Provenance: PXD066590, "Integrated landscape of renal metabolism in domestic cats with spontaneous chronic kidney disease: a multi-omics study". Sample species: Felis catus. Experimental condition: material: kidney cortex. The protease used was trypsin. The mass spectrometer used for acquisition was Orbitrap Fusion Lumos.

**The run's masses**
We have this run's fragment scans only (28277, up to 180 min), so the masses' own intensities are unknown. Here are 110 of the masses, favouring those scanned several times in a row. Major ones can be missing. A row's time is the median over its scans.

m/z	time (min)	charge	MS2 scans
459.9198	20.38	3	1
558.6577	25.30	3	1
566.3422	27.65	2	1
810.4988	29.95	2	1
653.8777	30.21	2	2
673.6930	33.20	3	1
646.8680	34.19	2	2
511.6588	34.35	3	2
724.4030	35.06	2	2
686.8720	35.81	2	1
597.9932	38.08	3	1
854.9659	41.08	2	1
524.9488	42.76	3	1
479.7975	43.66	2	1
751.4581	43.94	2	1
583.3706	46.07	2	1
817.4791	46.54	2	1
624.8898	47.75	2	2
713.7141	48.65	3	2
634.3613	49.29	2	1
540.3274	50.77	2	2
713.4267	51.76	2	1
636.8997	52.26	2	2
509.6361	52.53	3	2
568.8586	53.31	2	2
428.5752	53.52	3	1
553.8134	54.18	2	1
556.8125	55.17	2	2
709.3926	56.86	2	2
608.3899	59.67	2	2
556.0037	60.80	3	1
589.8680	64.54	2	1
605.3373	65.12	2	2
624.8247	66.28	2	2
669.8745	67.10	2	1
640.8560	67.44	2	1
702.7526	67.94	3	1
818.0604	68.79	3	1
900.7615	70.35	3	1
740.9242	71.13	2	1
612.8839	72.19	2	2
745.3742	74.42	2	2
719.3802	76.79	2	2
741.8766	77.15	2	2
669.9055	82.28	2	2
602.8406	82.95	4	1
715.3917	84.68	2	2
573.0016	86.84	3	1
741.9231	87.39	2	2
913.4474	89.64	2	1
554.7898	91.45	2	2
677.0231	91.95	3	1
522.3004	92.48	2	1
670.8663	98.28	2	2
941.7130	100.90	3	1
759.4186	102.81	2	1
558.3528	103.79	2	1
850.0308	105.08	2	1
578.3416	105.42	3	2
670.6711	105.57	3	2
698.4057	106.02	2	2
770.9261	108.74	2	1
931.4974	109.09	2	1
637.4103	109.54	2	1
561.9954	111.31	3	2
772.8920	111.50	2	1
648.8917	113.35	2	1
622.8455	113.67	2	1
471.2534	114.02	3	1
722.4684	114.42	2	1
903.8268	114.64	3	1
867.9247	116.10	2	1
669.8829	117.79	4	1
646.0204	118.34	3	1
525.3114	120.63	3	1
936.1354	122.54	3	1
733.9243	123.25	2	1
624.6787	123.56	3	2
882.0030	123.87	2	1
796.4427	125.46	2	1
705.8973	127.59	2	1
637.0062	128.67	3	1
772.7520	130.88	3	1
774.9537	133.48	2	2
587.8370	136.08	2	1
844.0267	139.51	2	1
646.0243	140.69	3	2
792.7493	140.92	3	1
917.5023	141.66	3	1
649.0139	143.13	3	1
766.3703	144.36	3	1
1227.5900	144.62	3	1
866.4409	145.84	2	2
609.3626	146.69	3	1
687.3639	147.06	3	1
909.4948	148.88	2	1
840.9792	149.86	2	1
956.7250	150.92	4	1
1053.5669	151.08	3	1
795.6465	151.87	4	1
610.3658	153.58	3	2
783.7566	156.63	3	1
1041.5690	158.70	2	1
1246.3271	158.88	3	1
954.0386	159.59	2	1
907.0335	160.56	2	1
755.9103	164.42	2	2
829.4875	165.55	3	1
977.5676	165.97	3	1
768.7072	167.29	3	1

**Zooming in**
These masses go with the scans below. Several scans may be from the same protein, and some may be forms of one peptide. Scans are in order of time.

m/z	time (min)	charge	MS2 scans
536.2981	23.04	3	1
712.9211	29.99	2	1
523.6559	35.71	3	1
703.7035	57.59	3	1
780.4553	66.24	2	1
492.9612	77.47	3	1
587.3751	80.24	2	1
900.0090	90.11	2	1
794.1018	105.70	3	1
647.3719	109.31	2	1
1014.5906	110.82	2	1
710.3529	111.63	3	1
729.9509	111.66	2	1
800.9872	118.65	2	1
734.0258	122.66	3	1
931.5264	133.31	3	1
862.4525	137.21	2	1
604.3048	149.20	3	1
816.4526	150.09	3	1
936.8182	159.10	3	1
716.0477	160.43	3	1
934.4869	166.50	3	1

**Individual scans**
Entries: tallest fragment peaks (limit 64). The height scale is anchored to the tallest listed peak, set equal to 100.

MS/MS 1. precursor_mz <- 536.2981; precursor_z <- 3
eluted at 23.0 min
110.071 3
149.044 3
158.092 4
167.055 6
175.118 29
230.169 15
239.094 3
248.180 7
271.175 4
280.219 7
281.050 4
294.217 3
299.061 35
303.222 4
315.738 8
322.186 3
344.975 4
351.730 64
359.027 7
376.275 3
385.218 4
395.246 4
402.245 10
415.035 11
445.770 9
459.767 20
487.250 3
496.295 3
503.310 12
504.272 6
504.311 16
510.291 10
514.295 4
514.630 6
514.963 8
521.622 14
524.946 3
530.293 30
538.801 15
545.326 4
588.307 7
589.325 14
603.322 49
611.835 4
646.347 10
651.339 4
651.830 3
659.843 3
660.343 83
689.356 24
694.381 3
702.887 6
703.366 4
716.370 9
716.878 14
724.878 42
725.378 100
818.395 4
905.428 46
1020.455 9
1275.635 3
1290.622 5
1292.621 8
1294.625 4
Best match: (tmt)-K(tmt)DSETGENIR (0.99)
Source protein: Stress-70 protein, mitochondrial (HSPA9, A0ABI7Z9Y6)
What each peak is: [(158.09, "y1-NH3"), (175.12, "y1"), (230.17, "whole tag"), (271.18, "y2-NH3"), (294.22, "b1(2+)"), (351.73, "b2(2+)"), (385.22, "y3-NH3"), (395.25, "b3(2+)"), (402.25, "y3"), (459.77, "b4(2+)"), (510.29, "b5(2+)"), (530.29, "precursor-H2O(3+)"), (538.80, "b6(2+)"), (588.31, "y5"), (603.32, "b7(2+)"), (651.34, "b8-H2O(2+)"), (651.83, "b8-NH3(2+)"), (660.34, "b8(2+)"), (689.36, "y6"), (818.40, "y7"), (905.43, "y8"), (1020.46, "y9")]

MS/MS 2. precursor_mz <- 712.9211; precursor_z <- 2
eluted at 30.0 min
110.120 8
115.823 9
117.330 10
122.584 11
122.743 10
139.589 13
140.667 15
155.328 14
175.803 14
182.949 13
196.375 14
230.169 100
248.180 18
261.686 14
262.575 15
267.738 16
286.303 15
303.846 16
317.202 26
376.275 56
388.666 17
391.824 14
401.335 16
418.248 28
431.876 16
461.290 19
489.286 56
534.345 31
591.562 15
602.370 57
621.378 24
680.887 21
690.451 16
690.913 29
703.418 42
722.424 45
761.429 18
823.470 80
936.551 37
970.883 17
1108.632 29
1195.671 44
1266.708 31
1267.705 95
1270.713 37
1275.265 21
Best match: (tmt)-STAITTSSAK(tmt) (0.99)
Source protein: RRM domain-containing protein (RALY, A0ABI8A8Z7)
What each peak is: [(230.17, "whole tag"), (317.20, "b1"), (376.28, "y1"), (418.25, "b2"), (461.29, "a3"), (489.29, "b3"), (534.35, "y3"), (602.37, "b4"), (621.38, "y4"), (703.42, "b5"), (722.42, "y5"), (823.47, "y6"), (936.55, "y7"), (1108.63, "y9")]

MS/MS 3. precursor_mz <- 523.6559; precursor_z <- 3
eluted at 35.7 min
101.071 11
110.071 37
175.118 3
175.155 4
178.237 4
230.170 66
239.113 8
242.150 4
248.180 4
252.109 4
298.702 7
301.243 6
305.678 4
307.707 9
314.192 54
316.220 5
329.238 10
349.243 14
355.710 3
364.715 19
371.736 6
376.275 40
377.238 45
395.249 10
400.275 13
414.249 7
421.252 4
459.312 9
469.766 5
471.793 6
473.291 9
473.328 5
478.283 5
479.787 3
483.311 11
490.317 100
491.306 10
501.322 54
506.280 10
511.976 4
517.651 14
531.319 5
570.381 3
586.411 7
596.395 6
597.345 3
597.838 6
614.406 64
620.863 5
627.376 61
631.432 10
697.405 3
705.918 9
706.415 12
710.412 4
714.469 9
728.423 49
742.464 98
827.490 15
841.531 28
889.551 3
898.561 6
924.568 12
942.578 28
Best match: (tmt)-VATLQVTHNK(tmt) (0.99)
Source protein: Optineurin (OPTN, A0ABI7XJT6)
What each peak is: [(101.07, "Q immonium"), (110.07, "H immonium"), (230.17, "whole tag"), (239.11, "internal TH"), (242.15, "internal LQ"), (252.11, "internal HN"), (301.24, "a1"), (305.68, "y3-NH3(2+)"), (314.19, "y3(2+)"), (329.24, "b1"), (355.71, "y4-H2O(2+)"), (364.72, "y4(2+)"), (376.28, "y1"), (400.28, "b2"), (414.25, "y5(2+)"), (469.77, "y6-NH3(2+)"), (473.29, "y2-NH3"), (473.33, "a3"), (478.28, "y6(2+)"), (483.31, "b3-H2O"), (490.32, "y2"), (501.32, "b3"), (517.65, "precursor-H2O(3+)"), (531.32, "b8-H2O(2+)"), (586.41, "a4"), (596.40, "b4-H2O"), (597.35, "b9(2+)"), (614.41, "b4"), (620.86, "y9(2+)"), (627.38, "y3"), (710.41, "y4-H2O"), (714.47, "a5"), (728.42, "y4"), (742.46, "b5"), (827.49, "y5"), (841.53, "b6"), (924.57, "b7-H2O"), (942.58, "b7")]

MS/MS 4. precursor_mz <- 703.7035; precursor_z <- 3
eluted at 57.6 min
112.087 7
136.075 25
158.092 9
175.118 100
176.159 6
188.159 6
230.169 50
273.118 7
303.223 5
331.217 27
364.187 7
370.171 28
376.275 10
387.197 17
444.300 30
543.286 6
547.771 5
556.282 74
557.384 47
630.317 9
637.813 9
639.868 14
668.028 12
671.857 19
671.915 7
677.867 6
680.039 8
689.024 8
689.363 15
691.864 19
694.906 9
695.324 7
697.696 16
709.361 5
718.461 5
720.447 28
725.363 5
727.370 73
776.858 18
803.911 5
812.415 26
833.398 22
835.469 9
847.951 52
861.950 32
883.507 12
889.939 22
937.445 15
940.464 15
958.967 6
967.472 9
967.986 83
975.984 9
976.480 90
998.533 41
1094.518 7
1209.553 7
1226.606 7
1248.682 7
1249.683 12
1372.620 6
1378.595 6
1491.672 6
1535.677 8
Best match: (tmt)-TIIYDNYNRPSGVPDR (0.95)
Source protein: Ig lambda variable (A0A291NH95)
What each peak is: [(112.09, "R-NH3 immonium"), (136.08, "Y immonium"), (158.09, "y1-NH3"), (175.12, "y1"), (230.17, "whole tag"), (273.12, "y2-NH3"), (303.22, "a1"), (331.22, "b1"), (364.19, "y7(2+)"), (370.17, "y3-NH3"), (387.20, "y3"), (444.30, "b2"), (543.29, "y5"), (557.38, "b3"), (630.32, "y6"), (637.81, "y11(2+)"), (691.86, "b9(2+)"), (695.32, "y12(2+)"), (697.70, "precursor-H2O(3+)"), (709.36, "y7-H2O"), (720.45, "b4"), (727.37, "y7"), (776.86, "y13(2+)"), (803.91, "b12-NH3(2+)"), (812.42, "b12(2+)"), (833.40, "y14(2+)"), (835.47, "b5"), (861.95, "b13(2+)"), (889.94, "y15(2+)"), (967.99, "b15(2+)"), (1372.62, "y12-NH3"), (1535.68, "y13-NH3")]

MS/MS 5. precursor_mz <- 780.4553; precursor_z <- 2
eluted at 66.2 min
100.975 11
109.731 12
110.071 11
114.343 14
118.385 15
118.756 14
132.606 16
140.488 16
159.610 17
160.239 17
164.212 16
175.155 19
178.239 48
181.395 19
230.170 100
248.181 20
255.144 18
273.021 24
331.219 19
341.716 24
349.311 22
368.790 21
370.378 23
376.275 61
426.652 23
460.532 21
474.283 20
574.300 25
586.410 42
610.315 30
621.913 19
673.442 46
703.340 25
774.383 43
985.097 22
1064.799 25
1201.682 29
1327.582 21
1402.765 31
Best match: (tmt)-ENTEAISPLK(tmt) (0.99)
Source protein: Actin like 6A (ACTL6A, A0ABI7XXA1)
What each peak is: [(230.17, "whole tag"), (331.22, "a1"), (376.28, "y1"), (574.30, "b3"), (586.41, "y3"), (673.44, "y4"), (703.34, "b4"), (774.38, "b5"), (1201.68, "y9")]

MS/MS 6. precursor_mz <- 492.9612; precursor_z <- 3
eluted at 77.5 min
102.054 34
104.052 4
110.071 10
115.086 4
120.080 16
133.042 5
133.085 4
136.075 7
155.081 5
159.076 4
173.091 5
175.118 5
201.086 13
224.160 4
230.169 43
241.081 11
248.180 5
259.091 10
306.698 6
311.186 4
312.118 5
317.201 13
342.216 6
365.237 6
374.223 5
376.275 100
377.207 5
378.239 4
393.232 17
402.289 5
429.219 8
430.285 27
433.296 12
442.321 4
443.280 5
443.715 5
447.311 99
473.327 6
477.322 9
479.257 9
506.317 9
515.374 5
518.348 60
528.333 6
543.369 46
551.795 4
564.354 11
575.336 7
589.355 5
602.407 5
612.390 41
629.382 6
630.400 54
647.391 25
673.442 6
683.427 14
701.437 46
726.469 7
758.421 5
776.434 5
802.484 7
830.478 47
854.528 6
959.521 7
Best match: (tmt)-SLLSAEEAAK(tmt) (0.99)
Source protein: Staphylococcal nuclease domain-containing protein (SND1, A0ABI7WSD9)
What each peak is: [(102.05, "E immonium"), (159.08, "internal SA"), (173.09, "internal AE-CO"), (201.09, "internal AE"), (224.16, "y2(2+)"), (230.17, "whole tag"), (241.08, "internal EE-H2O"), (259.09, "internal EE"), (317.20, "b1"), (376.28, "y1"), (402.29, "a2"), (430.29, "b2"), (447.31, "y2"), (515.37, "a3"), (518.35, "y3"), (543.37, "b3"), (602.41, "a4"), (612.39, "b4-H2O"), (629.38, "y4-H2O"), (630.40, "b4"), (647.39, "y4"), (673.44, "a5"), (683.43, "b5-H2O"), (701.44, "b5"), (758.42, "y5-H2O"), (776.43, "y5"), (802.48, "a6"), (830.48, "b6"), (959.52, "b7")]

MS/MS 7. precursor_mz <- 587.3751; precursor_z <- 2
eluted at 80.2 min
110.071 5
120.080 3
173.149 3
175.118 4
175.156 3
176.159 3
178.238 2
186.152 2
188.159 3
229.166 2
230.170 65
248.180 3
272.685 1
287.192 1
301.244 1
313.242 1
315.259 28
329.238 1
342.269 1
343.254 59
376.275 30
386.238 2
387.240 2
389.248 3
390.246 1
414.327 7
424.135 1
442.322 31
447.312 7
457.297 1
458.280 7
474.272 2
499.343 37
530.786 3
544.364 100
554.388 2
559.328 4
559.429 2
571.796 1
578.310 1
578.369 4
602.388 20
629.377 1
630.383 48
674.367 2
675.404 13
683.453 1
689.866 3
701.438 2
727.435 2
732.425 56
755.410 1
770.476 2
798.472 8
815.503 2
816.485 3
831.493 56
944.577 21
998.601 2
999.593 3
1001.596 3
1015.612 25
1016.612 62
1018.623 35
Best match: (tmt)-LVGMPAK(tmt) (0.99)
Source protein: Stress-70 protein, mitochondrial (HSPA9, A0ABI7Z9Y6)
What each peak is: [(230.17, "whole tag"), (315.26, "a1"), (343.25, "b1"), (376.28, "y1"), (414.33, "a2"), (442.32, "b2"), (447.31, "y2"), (499.34, "b3"), (544.36, "y3"), (578.37, "precursor-H2O(2+)"), (602.39, "a4"), (630.38, "b4"), (675.40, "y4"), (727.44, "b5"), (732.43, "y5"), (770.48, "a6"), (798.47, "b6"), (831.49, "y6")]

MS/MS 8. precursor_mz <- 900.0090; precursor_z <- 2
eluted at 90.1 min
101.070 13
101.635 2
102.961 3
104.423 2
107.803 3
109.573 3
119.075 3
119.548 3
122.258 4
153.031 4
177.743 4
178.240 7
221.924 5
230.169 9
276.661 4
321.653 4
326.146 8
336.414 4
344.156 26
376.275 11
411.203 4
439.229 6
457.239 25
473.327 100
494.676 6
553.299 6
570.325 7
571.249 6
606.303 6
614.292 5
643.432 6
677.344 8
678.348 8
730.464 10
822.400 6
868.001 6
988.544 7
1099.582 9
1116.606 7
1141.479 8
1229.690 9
Best match: NTQIIIQEESGIPK(tmt) (0.99)
Source protein: Methylmalonyl-CoA mutase, mitochondrial (MMUT, A0ABI7YG47)
What each peak is: [(101.07, "Q immonium"), (230.17, "whole tag"), (326.15, "b3-H2O"), (344.16, "b3"), (376.28, "y1"), (439.23, "b4-H2O"), (457.24, "b4"), (473.33, "y2"), (553.30, "b5-NH3"), (570.33, "b5"), (643.43, "y4"), (730.46, "y5"), (988.54, "y7"), (1099.58, "y8-NH3"), (1116.61, "y8"), (1229.69, "y9")]

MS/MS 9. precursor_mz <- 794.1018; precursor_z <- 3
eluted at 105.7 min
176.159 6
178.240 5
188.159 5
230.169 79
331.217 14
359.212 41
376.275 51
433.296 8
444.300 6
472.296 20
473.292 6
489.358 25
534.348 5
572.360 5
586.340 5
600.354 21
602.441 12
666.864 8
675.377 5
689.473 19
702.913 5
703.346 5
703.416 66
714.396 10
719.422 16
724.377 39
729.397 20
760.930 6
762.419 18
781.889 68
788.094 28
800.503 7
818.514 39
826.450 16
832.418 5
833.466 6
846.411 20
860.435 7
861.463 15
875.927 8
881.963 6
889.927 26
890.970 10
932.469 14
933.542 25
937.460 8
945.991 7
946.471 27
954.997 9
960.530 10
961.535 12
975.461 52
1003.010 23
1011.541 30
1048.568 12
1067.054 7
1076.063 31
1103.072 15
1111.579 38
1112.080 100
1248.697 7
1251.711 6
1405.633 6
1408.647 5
Best match: (tmt)-ELQEMDK(tmt)DDESLIK(tmt) (0.99)
Source protein: Rho GDP dissociation inhibitor beta (ARHGDIB, A0ABI7ZW65)
What each peak is: [(230.17, "whole tag"), (331.22, "a1"), (359.21, "b1"), (376.28, "y1"), (444.30, "a2"), (472.30, "b2"), (473.29, "internal DK(tmt)"), (489.36, "y2"), (572.36, "a3"), (600.35, "b3"), (602.44, "y3"), (666.86, "b7(2+)"), (689.47, "y4"), (703.35, "internal DK(tmt)DD"), (703.42, "y8(2+)"), (724.38, "b8(2+)"), (729.40, "b4"), (760.93, "y9(2+)"), (781.89, "b9(2+)"), (788.09, "precursor-H2O(3+)"), (800.50, "y5-H2O"), (818.51, "y5"), (826.45, "y10(2+)"), (846.41, "b10(2+)"), (860.44, "b5"), (881.96, "y11-H2O(2+)"), (889.93, "b11(2+)"), (890.97, "y11(2+)"), (933.54, "y6"), (937.46, "b12-H2O(2+)"), (945.99, "y12-H2O(2+)"), (946.47, "b12(2+)"), (955.00, "y12(2+)"), (975.46, "b6"), (1003.01, "b13(2+)"), (1011.54, "y13(2+)"), (1048.57, "y7")]
Probably co-isolated: (tmt)-AAVDAGFVPNDM(ox)QVGQTGK(tmt) (3+), giving y2 433.30, b4 586.34, b6 714.40, y5 719.42, b7 861.46, b8 960.53

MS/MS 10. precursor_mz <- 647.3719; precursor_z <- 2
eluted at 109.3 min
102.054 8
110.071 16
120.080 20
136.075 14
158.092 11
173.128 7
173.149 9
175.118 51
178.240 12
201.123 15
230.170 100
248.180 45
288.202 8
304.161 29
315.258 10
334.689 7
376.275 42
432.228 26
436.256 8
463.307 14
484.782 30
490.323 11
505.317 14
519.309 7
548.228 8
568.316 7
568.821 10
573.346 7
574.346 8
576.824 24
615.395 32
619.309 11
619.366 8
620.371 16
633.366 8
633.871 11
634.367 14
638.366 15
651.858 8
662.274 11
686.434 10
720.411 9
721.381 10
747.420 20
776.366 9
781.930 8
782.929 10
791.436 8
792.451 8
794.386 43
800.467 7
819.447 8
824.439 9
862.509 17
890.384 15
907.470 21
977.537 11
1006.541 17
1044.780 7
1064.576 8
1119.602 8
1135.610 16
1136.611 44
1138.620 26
Best match: (tmt)-SDFSQIVLR (0.99)
Source protein: Sodium/nucleoside cotransporter (SLC28A1, A0ABI7YTL7)
What each peak is: [(120.08, "F immonium"), (158.09, "y1-NH3"), (175.12, "y1"), (230.17, "whole tag"), (288.20, "y2"), (432.23, "b2"), (638.37, "precursor-H2O(2+)"), (794.39, "b5"), (862.51, "y7"), (907.47, "b6"), (977.54, "y8"), (1006.54, "b7")]

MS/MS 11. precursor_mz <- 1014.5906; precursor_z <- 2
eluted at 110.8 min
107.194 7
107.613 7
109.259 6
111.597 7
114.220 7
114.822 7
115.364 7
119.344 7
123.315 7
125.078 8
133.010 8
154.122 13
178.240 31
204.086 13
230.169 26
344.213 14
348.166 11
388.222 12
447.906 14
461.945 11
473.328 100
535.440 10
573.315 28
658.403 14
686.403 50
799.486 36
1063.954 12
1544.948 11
Compared with scan 8, the neutral mass is about 229.16 Da heavier. Shared peaks include that scan's y2. Shifted by that mass: scan 8's b3 to 573.32, b4 to 686.40, b5 to 799.49.
Best match: (tmt)-NTQIIIQEESGIPK(tmt) (0.90)
Source protein: Methylmalonyl-CoA mutase, mitochondrial (MMUT, A0ABI7YG47)
What each peak is: [(230.17, "whole tag"), (344.21, "b1"), (473.33, "y2"), (573.32, "b3"), (658.40, "a4"), (686.40, "b4"), (799.49, "b5")]

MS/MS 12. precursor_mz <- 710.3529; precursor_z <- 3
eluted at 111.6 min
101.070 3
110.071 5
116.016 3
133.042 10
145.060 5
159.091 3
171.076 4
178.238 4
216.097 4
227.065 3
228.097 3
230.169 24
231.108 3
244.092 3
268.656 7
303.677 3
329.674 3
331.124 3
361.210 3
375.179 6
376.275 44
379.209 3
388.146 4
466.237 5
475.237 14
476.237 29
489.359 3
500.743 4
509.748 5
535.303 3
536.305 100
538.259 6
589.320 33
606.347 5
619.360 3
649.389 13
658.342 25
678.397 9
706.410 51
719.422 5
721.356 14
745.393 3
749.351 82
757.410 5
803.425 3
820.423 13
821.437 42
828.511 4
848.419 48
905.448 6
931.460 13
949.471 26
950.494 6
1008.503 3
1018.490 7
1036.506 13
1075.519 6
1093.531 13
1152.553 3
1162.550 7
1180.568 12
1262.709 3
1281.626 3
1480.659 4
Best match: (tmt)-MDLC(cam)VTSGSQDGLC(cam)K(tmt) (0.99)
Source protein: Aminotransferase class I/classII large domain-containing protein (AADAT, A0ABI7WUM6)
What each peak is: [(101.07, "Q immonium"), (133.04, "C(cam) immonium"), (145.06, "internal SG"), (216.10, "internal SQ"), (230.17, "whole tag"), (244.09, "internal QD"), (268.66, "y2(2+)"), (331.12, "internal SQD"), (361.21, "b1"), (376.28, "y1"), (388.15, "internal GSQD"), (476.24, "b2"), (536.31, "y2"), (589.32, "b3"), (649.39, "y3"), (706.41, "y4"), (721.36, "a4"), (749.35, "b4"), (803.43, "y5-H2O"), (820.42, "a5"), (821.44, "y5"), (848.42, "b5"), (931.46, "b6-H2O"), (949.47, "b6"), (1008.50, "a7"), (1018.49, "b7-H2O"), (1036.51, "b7"), (1075.52, "b8-H2O"), (1162.55, "b9-H2O"), (1281.63, "y10"), (1480.66, "b12")]

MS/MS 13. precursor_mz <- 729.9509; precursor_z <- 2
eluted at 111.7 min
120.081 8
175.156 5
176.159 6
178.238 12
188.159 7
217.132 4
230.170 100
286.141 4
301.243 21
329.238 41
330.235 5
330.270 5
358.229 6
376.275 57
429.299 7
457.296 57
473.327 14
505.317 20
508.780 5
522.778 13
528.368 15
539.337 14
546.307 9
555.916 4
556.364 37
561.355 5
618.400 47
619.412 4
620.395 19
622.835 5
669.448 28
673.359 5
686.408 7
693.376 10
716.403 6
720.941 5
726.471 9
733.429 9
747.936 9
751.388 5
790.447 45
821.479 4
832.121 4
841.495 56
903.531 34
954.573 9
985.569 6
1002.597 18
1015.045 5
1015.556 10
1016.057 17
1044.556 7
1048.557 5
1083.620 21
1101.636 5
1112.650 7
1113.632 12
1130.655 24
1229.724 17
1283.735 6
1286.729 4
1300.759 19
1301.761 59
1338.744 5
Best match: (tmt)-VQVLGDIEK(tmt) (0.99)
Source protein: Methylmalonyl-CoA mutase, mitochondrial (MMUT, A0ABI7YG47)
What each peak is: [(230.17, "whole tag"), (286.14, "internal LGD"), (301.24, "a1"), (329.24, "b1"), (376.28, "y1"), (429.30, "a2"), (457.30, "b2"), (505.32, "y2"), (528.37, "a3"), (539.34, "b3-NH3"), (556.36, "b3"), (618.40, "y3"), (669.45, "b4"), (716.40, "y4-NH3"), (720.94, "precursor-H2O(2+)"), (726.47, "b5"), (733.43, "y4"), (790.45, "y5"), (841.50, "b6"), (903.53, "y6"), (954.57, "b7"), (985.57, "y7-NH3"), (1002.60, "y7"), (1083.62, "b8"), (1112.65, "y8-H2O"), (1113.63, "y8-NH3"), (1130.66, "y8")]

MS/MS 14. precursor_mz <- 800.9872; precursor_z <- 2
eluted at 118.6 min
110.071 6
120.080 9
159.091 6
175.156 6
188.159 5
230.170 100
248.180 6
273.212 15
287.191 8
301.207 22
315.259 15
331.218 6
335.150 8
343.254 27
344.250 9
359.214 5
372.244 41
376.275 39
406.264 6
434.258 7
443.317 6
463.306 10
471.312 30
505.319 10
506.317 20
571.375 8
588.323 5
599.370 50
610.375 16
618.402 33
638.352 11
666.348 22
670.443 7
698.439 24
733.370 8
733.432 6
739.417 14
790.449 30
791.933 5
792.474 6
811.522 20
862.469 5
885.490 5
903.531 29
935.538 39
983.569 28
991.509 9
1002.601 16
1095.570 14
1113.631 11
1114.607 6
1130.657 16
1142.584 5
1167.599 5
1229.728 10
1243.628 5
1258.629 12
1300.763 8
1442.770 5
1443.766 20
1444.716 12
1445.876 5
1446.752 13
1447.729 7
Relative to scan 13, this peptide measures about 142.07 Da heavier. The peaks in common include scan 13's y1, y2, y3, y4, y5, y6, y7 and y8. Moved by the same mass: that scan's b1 to 471.31 (b3 here), b2 to 599.37 (b4 here), b3 to 698.44 (b5 here), b4 to 811.52 (b6 here), b6 to 983.57 (b8 here).
Best match: (tmt)-AAVQVLGDIEK(tmt) (0.99)
Source protein: Methylmalonyl-CoA mutase, mitochondrial (MMUT, A0ABI7YG47)
What each peak is: [(230.17, "whole tag"), (273.21, "a1"), (301.21, "b1"), (344.25, "a2"), (372.24, "b2"), (376.28, "y1"), (443.32, "a3"), (471.31, "b3"), (505.32, "y2"), (571.38, "a4"), (599.37, "b4"), (618.40, "y3"), (670.44, "a5"), (698.44, "b5"), (733.43, "y4"), (790.45, "y5"), (792.47, "precursor-NH3(2+)"), (811.52, "b6"), (903.53, "y6"), (983.57, "b8"), (1002.60, "y7"), (1113.63, "y8-NH3"), (1130.66, "y8"), (1229.73, "y9"), (1300.76, "y10")]
Probably co-isolated: (tmt)-LYC(cam)PVEFSK(tmt) (2+), giving y2 463.31, b2 506.32, y3 610.38, b3 666.35, y4 739.42, b5 862.47, y6 935.54, b6 991.51, y7 1095.57, y8 1258.63

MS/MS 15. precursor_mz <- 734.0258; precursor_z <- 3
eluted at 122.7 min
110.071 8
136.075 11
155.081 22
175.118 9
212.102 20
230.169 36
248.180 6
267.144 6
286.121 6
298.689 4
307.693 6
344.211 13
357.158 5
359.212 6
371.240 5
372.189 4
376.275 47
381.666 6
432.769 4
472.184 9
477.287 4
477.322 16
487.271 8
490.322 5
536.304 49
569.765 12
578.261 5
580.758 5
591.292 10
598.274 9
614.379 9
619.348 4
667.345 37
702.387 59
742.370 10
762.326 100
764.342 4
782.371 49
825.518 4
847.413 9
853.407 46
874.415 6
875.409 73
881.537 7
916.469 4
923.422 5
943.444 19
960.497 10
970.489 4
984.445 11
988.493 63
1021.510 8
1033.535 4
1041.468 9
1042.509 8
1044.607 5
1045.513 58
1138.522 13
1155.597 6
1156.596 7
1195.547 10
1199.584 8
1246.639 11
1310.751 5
Best match: no confident match

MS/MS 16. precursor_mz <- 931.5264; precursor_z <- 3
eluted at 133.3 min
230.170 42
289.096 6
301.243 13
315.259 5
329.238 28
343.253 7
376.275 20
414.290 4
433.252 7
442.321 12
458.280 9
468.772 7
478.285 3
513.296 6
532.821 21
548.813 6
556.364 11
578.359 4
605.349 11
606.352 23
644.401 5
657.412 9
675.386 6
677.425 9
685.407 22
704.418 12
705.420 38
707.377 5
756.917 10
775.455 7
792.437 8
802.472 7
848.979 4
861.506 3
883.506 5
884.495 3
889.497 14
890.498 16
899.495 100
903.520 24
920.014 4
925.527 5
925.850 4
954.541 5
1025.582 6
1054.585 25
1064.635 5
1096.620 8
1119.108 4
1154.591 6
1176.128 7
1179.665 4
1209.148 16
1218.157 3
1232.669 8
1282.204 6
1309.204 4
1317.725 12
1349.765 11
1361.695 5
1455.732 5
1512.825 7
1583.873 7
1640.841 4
Best match: (tmt)-VINEPTAAALAYGLDK(tmt)SEDK(tmt) (0.99)
Source protein: Stress-70 protein, mitochondrial (HSPA9, A0ABI7Z9Y6)
What each peak is: [(230.17, "whole tag"), (301.24, "a1"), (329.24, "b1"), (376.28, "y1"), (442.32, "b2"), (532.82, "y5(2+)"), (556.36, "b3"), (657.41, "a4"), (675.39, "y8(2+)"), (685.41, "b4"), (707.38, "y4"), (756.92, "y9(2+)"), (792.44, "y10(2+)"), (848.98, "y11(2+)"), (883.51, "b6"), (884.50, "y12(2+)"), (920.01, "y13(2+)"), (925.53, "precursor-H2O(3+)"), (925.85, "precursor-NH3(3+)"), (954.54, "b7"), (1025.58, "b8"), (1054.59, "y16(2+)"), (1064.64, "y5"), (1096.62, "b9"), (1119.11, "y17(2+)"), (1176.13, "y18(2+)"), (1179.67, "y6"), (1209.15, "b19(2+)"), (1232.67, "y19(2+)"), (1349.77, "y8"), (1512.83, "y9"), (1583.87, "y10")]

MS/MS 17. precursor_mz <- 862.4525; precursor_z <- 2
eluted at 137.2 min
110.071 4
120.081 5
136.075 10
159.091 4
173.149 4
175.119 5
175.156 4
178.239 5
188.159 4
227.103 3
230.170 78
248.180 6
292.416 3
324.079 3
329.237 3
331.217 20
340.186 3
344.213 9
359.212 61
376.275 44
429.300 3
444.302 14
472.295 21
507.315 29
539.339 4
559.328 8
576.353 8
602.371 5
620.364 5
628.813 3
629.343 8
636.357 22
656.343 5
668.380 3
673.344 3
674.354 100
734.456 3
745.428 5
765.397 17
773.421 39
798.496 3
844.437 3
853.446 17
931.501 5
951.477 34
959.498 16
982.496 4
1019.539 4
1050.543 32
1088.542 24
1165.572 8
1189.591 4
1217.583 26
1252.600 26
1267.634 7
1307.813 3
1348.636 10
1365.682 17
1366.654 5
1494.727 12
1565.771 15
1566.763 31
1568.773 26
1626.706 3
Best match: (tmt)-ELDSFPP(ox)GEMK(tmt) (0.85); alternatively (tmt)-ELDSFP(ox)PGEMK(tmt) (0.05)
Source protein: Uncharacterized protein (A0ABI7WXD2)
What each peak is (best match): [(120.08, "F immonium"), (230.17, "whole tag"), (331.22, "a1"), (359.21, "b1"), (376.28, "y1"), (444.30, "a2"), (472.30, "b2"), (507.32, "y2"), (559.33, "a3"), (636.36, "y3"), (656.34, "b4-H2O"), (674.35, "b4"), (853.45, "precursor-H2O(2+)"), (1050.54, "y7"), (1088.54, "b8"), (1189.59, "a9"), (1217.58, "b9"), (1252.60, "y9"), (1348.64, "b10"), (1365.68, "y10")]

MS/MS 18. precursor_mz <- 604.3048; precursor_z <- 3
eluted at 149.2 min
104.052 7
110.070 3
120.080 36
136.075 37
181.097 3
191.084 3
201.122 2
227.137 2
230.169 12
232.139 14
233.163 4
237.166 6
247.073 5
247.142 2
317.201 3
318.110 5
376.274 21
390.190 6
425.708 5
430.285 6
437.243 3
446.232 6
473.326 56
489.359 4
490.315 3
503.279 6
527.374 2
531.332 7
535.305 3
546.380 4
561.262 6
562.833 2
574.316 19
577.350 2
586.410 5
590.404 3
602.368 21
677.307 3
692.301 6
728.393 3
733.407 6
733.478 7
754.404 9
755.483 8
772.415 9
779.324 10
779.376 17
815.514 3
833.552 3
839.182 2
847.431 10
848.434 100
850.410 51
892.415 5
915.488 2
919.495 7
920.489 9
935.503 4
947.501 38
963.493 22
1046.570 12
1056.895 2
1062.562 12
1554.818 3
Best match: (tmt)-SWAPTFLSMDVDGR (0.99)
Source protein: Aminotransferase class I/classII large domain-containing protein (AADAT, A0ABI7WUM6)
What each peak is: [(104.05, "M immonium"), (120.08, "F immonium"), (230.17, "whole tag"), (232.14, "y2"), (317.20, "b1"), (446.23, "y4"), (503.28, "b2"), (561.26, "y5"), (574.32, "b3"), (692.30, "y6"), (754.40, "b5-H2O"), (772.42, "b5"), (779.32, "y7"), (892.42, "y8")]

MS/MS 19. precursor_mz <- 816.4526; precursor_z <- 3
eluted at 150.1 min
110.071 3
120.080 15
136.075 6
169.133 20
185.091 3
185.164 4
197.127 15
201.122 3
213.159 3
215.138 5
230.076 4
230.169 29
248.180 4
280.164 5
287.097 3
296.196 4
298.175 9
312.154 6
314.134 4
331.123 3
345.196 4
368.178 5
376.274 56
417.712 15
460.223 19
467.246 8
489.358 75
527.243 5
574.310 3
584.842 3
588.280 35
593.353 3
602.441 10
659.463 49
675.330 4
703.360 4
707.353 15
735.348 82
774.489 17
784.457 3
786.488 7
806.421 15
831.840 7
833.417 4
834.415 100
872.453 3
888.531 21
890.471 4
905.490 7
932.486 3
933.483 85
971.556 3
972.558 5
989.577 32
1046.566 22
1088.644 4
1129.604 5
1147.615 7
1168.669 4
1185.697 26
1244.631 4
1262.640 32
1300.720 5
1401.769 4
Best match: (tmt)-DDQFVVITDPVTNDGILK(tmt) (0.99)
Source protein: Cadherin-1 (CDH1, A0ABI7W4I5)
What each peak is: [(120.08, "F immonium"), (169.13, "internal PV-CO"), (185.16, "internal VI-CO"), (197.13, "internal PV"), (201.12, "internal VT"), (213.16, "internal VI"), (215.14, "internal IT"), (230.08, "internal ND"), (230.17, "whole tag"), (280.16, "internal PVT-H2O"), (287.10, "internal NDG"), (298.18, "internal PVT"), (312.15, "internal DPV"), (314.13, "internal TDP"), (331.12, "internal TND"), (345.20, "b1"), (376.27, "y1"), (460.22, "b2"), (489.36, "y2"), (527.24, "internal PVTND"), (584.84, "y9-NH3(2+)"), (588.28, "b3"), (593.35, "y9(2+)"), (602.44, "y3"), (659.46, "y4"), (707.35, "a4"), (735.35, "b4"), (774.49, "y5"), (806.42, "a5"), (834.42, "b5"), (888.53, "y6"), (905.49, "a6"), (933.48, "b6"), (972.56, "y7-NH3"), (989.58, "y7"), (1046.57, "b7"), (1088.64, "y8"), (1129.60, "b8-H2O"), (1147.62, "b8"), (1168.67, "y9-NH3"), (1185.70, "y9"), (1244.63, "b9-H2O"), (1262.64, "b9"), (1300.72, "y10"), (1401.77, "y11")]

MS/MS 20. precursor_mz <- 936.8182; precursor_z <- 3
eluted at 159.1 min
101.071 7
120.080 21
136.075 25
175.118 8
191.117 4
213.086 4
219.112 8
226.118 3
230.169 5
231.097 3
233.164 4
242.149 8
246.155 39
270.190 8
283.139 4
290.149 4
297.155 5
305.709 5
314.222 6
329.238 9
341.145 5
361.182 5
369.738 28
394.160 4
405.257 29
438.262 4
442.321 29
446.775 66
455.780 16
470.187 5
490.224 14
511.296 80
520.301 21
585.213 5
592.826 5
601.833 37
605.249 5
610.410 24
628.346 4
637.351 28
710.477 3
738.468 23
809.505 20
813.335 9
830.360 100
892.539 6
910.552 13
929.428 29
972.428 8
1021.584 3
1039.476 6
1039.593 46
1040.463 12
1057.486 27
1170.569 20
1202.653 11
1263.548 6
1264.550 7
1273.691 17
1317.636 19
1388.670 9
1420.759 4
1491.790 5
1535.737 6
Best match: (tmt)-VLPAQATEYAFAFIQVPQDEDAR (0.99)
Source protein: Staphylococcal nuclease domain-containing protein (SND1, A0ABI7WSD9)
What each peak is: [(101.07, "Q immonium"), (120.08, "F immonium"), (136.08, "Y immonium"), (175.12, "y1"), (191.12, "internal AF-CO"), (213.09, "internal TE-H2O"), (219.11, "internal AF"), (226.12, "internal PQ"), (230.17, "whole tag"), (231.10, "internal TE"), (242.15, "internal IQ"), (246.16, "y2"), (290.15, "internal AFA"), (297.16, "internal PAQ"), (329.24, "b1"), (341.15, "internal PQD"), (361.18, "y3"), (394.16, "internal TEY"), (442.32, "b2"), (470.19, "internal PQDE"), (490.22, "y4"), (585.21, "internal PQDED"), (605.25, "y5"), (610.41, "b4"), (710.48, "a5"), (738.47, "b5"), (809.51, "b6"), (813.34, "y7-NH3"), (830.36, "y7"), (892.54, "b7-H2O"), (910.55, "b7"), (929.43, "y8"), (1021.58, "b8-H2O"), (1039.48, "y9-H2O"), (1039.59, "b8"), (1040.46, "y9-NH3"), (1057.49, "y9"), (1170.57, "y10"), (1202.65, "b9"), (1273.69, "b10"), (1317.64, "y11"), (1388.67, "y12"), (1420.76, "b11"), (1491.79, "b12"), (1535.74, "y13")]

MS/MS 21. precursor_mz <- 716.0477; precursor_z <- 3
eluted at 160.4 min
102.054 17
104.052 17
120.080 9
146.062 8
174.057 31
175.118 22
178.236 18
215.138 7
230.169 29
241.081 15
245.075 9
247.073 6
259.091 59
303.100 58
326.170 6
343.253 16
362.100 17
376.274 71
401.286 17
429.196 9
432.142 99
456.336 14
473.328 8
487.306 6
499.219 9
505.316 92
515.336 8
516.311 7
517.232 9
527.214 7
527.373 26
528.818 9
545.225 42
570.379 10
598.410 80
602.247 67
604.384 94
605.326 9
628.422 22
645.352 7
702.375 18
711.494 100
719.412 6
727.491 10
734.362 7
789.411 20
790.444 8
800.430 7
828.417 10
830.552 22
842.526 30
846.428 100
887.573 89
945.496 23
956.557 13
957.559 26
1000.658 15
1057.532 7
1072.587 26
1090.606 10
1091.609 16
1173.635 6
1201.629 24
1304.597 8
Best match: (tmt)-LLAALMDDEVGSGEDLLR (0.99)
Source protein: Talin 2 (TLN2, A0ABI7ZL41)
What each peak is: [(102.05, "E immonium"), (104.05, "M immonium"), (175.12, "y1"), (230.17, "whole tag"), (343.25, "b1"), (362.10, "internal MDD"), (401.29, "y3"), (456.34, "b2"), (516.31, "y4"), (527.37, "b3"), (598.41, "b4"), (645.35, "y5"), (702.38, "y6"), (711.49, "b5"), (789.41, "y7"), (828.42, "y8-H2O"), (842.53, "b6"), (846.43, "y8"), (945.50, "y9"), (957.56, "b7"), (1072.59, "b8"), (1173.64, "a9"), (1201.63, "b9"), (1304.60, "y12")]

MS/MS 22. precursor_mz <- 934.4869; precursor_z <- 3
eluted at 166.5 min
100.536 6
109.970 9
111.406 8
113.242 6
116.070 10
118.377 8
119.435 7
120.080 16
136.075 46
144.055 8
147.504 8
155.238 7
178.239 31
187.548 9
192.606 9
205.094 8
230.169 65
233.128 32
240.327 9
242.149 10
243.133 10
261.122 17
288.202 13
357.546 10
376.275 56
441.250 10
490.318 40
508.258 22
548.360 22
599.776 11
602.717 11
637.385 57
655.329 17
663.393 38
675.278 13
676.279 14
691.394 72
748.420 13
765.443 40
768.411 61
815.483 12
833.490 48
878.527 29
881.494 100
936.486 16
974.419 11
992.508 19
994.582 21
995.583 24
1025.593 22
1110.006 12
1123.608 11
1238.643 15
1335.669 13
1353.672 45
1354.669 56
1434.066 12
Best match: (tmt)-YDFLIIEDDPYYFLQFNK(tmt) (0.99)
Source protein: Aminotransferase class I/classII large domain-containing protein (AADAT, A0ABI7WUM6)
What each peak is: [(120.08, "F immonium"), (136.08, "Y immonium"), (230.17, "whole tag"), (233.13, "internal PY-CO"), (242.15, "internal LQ"), (243.13, "internal IE"), (261.12, "internal PY"), (376.28, "y1"), (490.32, "y2"), (508.26, "b2"), (637.39, "y3"), (655.33, "b3"), (748.42, "y4-NH3"), (765.44, "y4"), (768.41, "b4"), (878.53, "y5"), (881.49, "b5"), (994.58, "b6"), (995.58, "b6 iso1"), (1025.59, "y6"), (1238.64, "b8"), (1335.67, "b9-H2O"), (1353.67, "b9"), (1354.67, "b9 iso1")]

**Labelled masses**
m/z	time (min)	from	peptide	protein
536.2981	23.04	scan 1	(tmt)-K(tmt)DSETGENIR	HSPA9
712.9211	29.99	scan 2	(tmt)-STAITTSSAK(tmt)	RALY
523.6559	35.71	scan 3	(tmt)-VATLQVTHNK(tmt)	OPTN
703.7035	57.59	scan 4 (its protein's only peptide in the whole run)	(tmt)-TIIYDNYNRPSGVPDR	Ig lambda variable (A0A291NH95) (rests on one peptide)
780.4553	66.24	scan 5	(tmt)-ENTEAISPLK(tmt)	ACTL6A
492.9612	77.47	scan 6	(tmt)-SLLSAEEAAK(tmt)	SND1
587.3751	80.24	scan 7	(tmt)-LVGMPAK(tmt)	HSPA9
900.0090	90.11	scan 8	NTQIIIQEESGIPK(tmt)	MMUT
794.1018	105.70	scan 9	(tmt)-ELQEMDK(tmt)DDESLIK(tmt)	ARHGDIB
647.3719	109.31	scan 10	(tmt)-SDFSQIVLR	SLC28A1
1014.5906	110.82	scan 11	(tmt)-NTQIIIQEESGIPK(tmt)	MMUT
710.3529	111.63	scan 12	(tmt)-MDLC(cam)VTSGSQDGLC(cam)K(tmt)	AADAT
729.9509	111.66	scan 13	(tmt)-VQVLGDIEK(tmt)	MMUT
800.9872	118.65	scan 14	(tmt)-AAVQVLGDIEK(tmt)	MMUT
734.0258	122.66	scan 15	unknown	-
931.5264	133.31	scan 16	(tmt)-VINEPTAAALAYGLDK(tmt)SEDK(tmt)	HSPA9
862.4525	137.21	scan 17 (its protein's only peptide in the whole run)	(tmt)-ELDSFPP(ox)GEMK(tmt) (site uncertain)	Uncharacterized protein (A0ABI7WXD2) (rests on one peptide)
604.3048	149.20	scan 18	(tmt)-SWAPTFLSMDVDGR	AADAT
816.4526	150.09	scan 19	(tmt)-DDQFVVITDPVTNDGILK(tmt)	CDH1
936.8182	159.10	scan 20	(tmt)-VLPAQATEYAFAFIQVPQDEDAR	SND1
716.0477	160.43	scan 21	(tmt)-LLAALMDDEVGSGEDLLR	TLN2
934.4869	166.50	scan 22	(tmt)-YDFLIIEDDPYYFLQFNK(tmt)	AADAT

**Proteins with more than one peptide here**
- Scans 1, 7 and 16: 3 peptides of Stress-70 protein, mitochondrial (HSPA9, A0ABI7Z9Y6). These scans cover residues 100-106, 219-238 and 625-634 of its 679 residues.
- Scans 6 and 20: 2 peptides of Staphylococcal nuclease domain-containing protein (SND1, A0ABI7WSD9). These scans cover residues 642-651 and 788-810 of its 910 residues.
- Scans 8, 11, 13 and 14: 3 peptides of Methylmalonyl-CoA mutase, mitochondrial (MMUT, A0ABI7YG47). These scans cover residues 407-420 and 731-741 of its 769 residues.
- Scans 12, 18 and 22: 3 peptides of Aminotransferase class I/classII large domain-containing protein (AADAT, A0ABI7WUM6). These scans cover residues 109-123 and 223-254 of its 425 residues.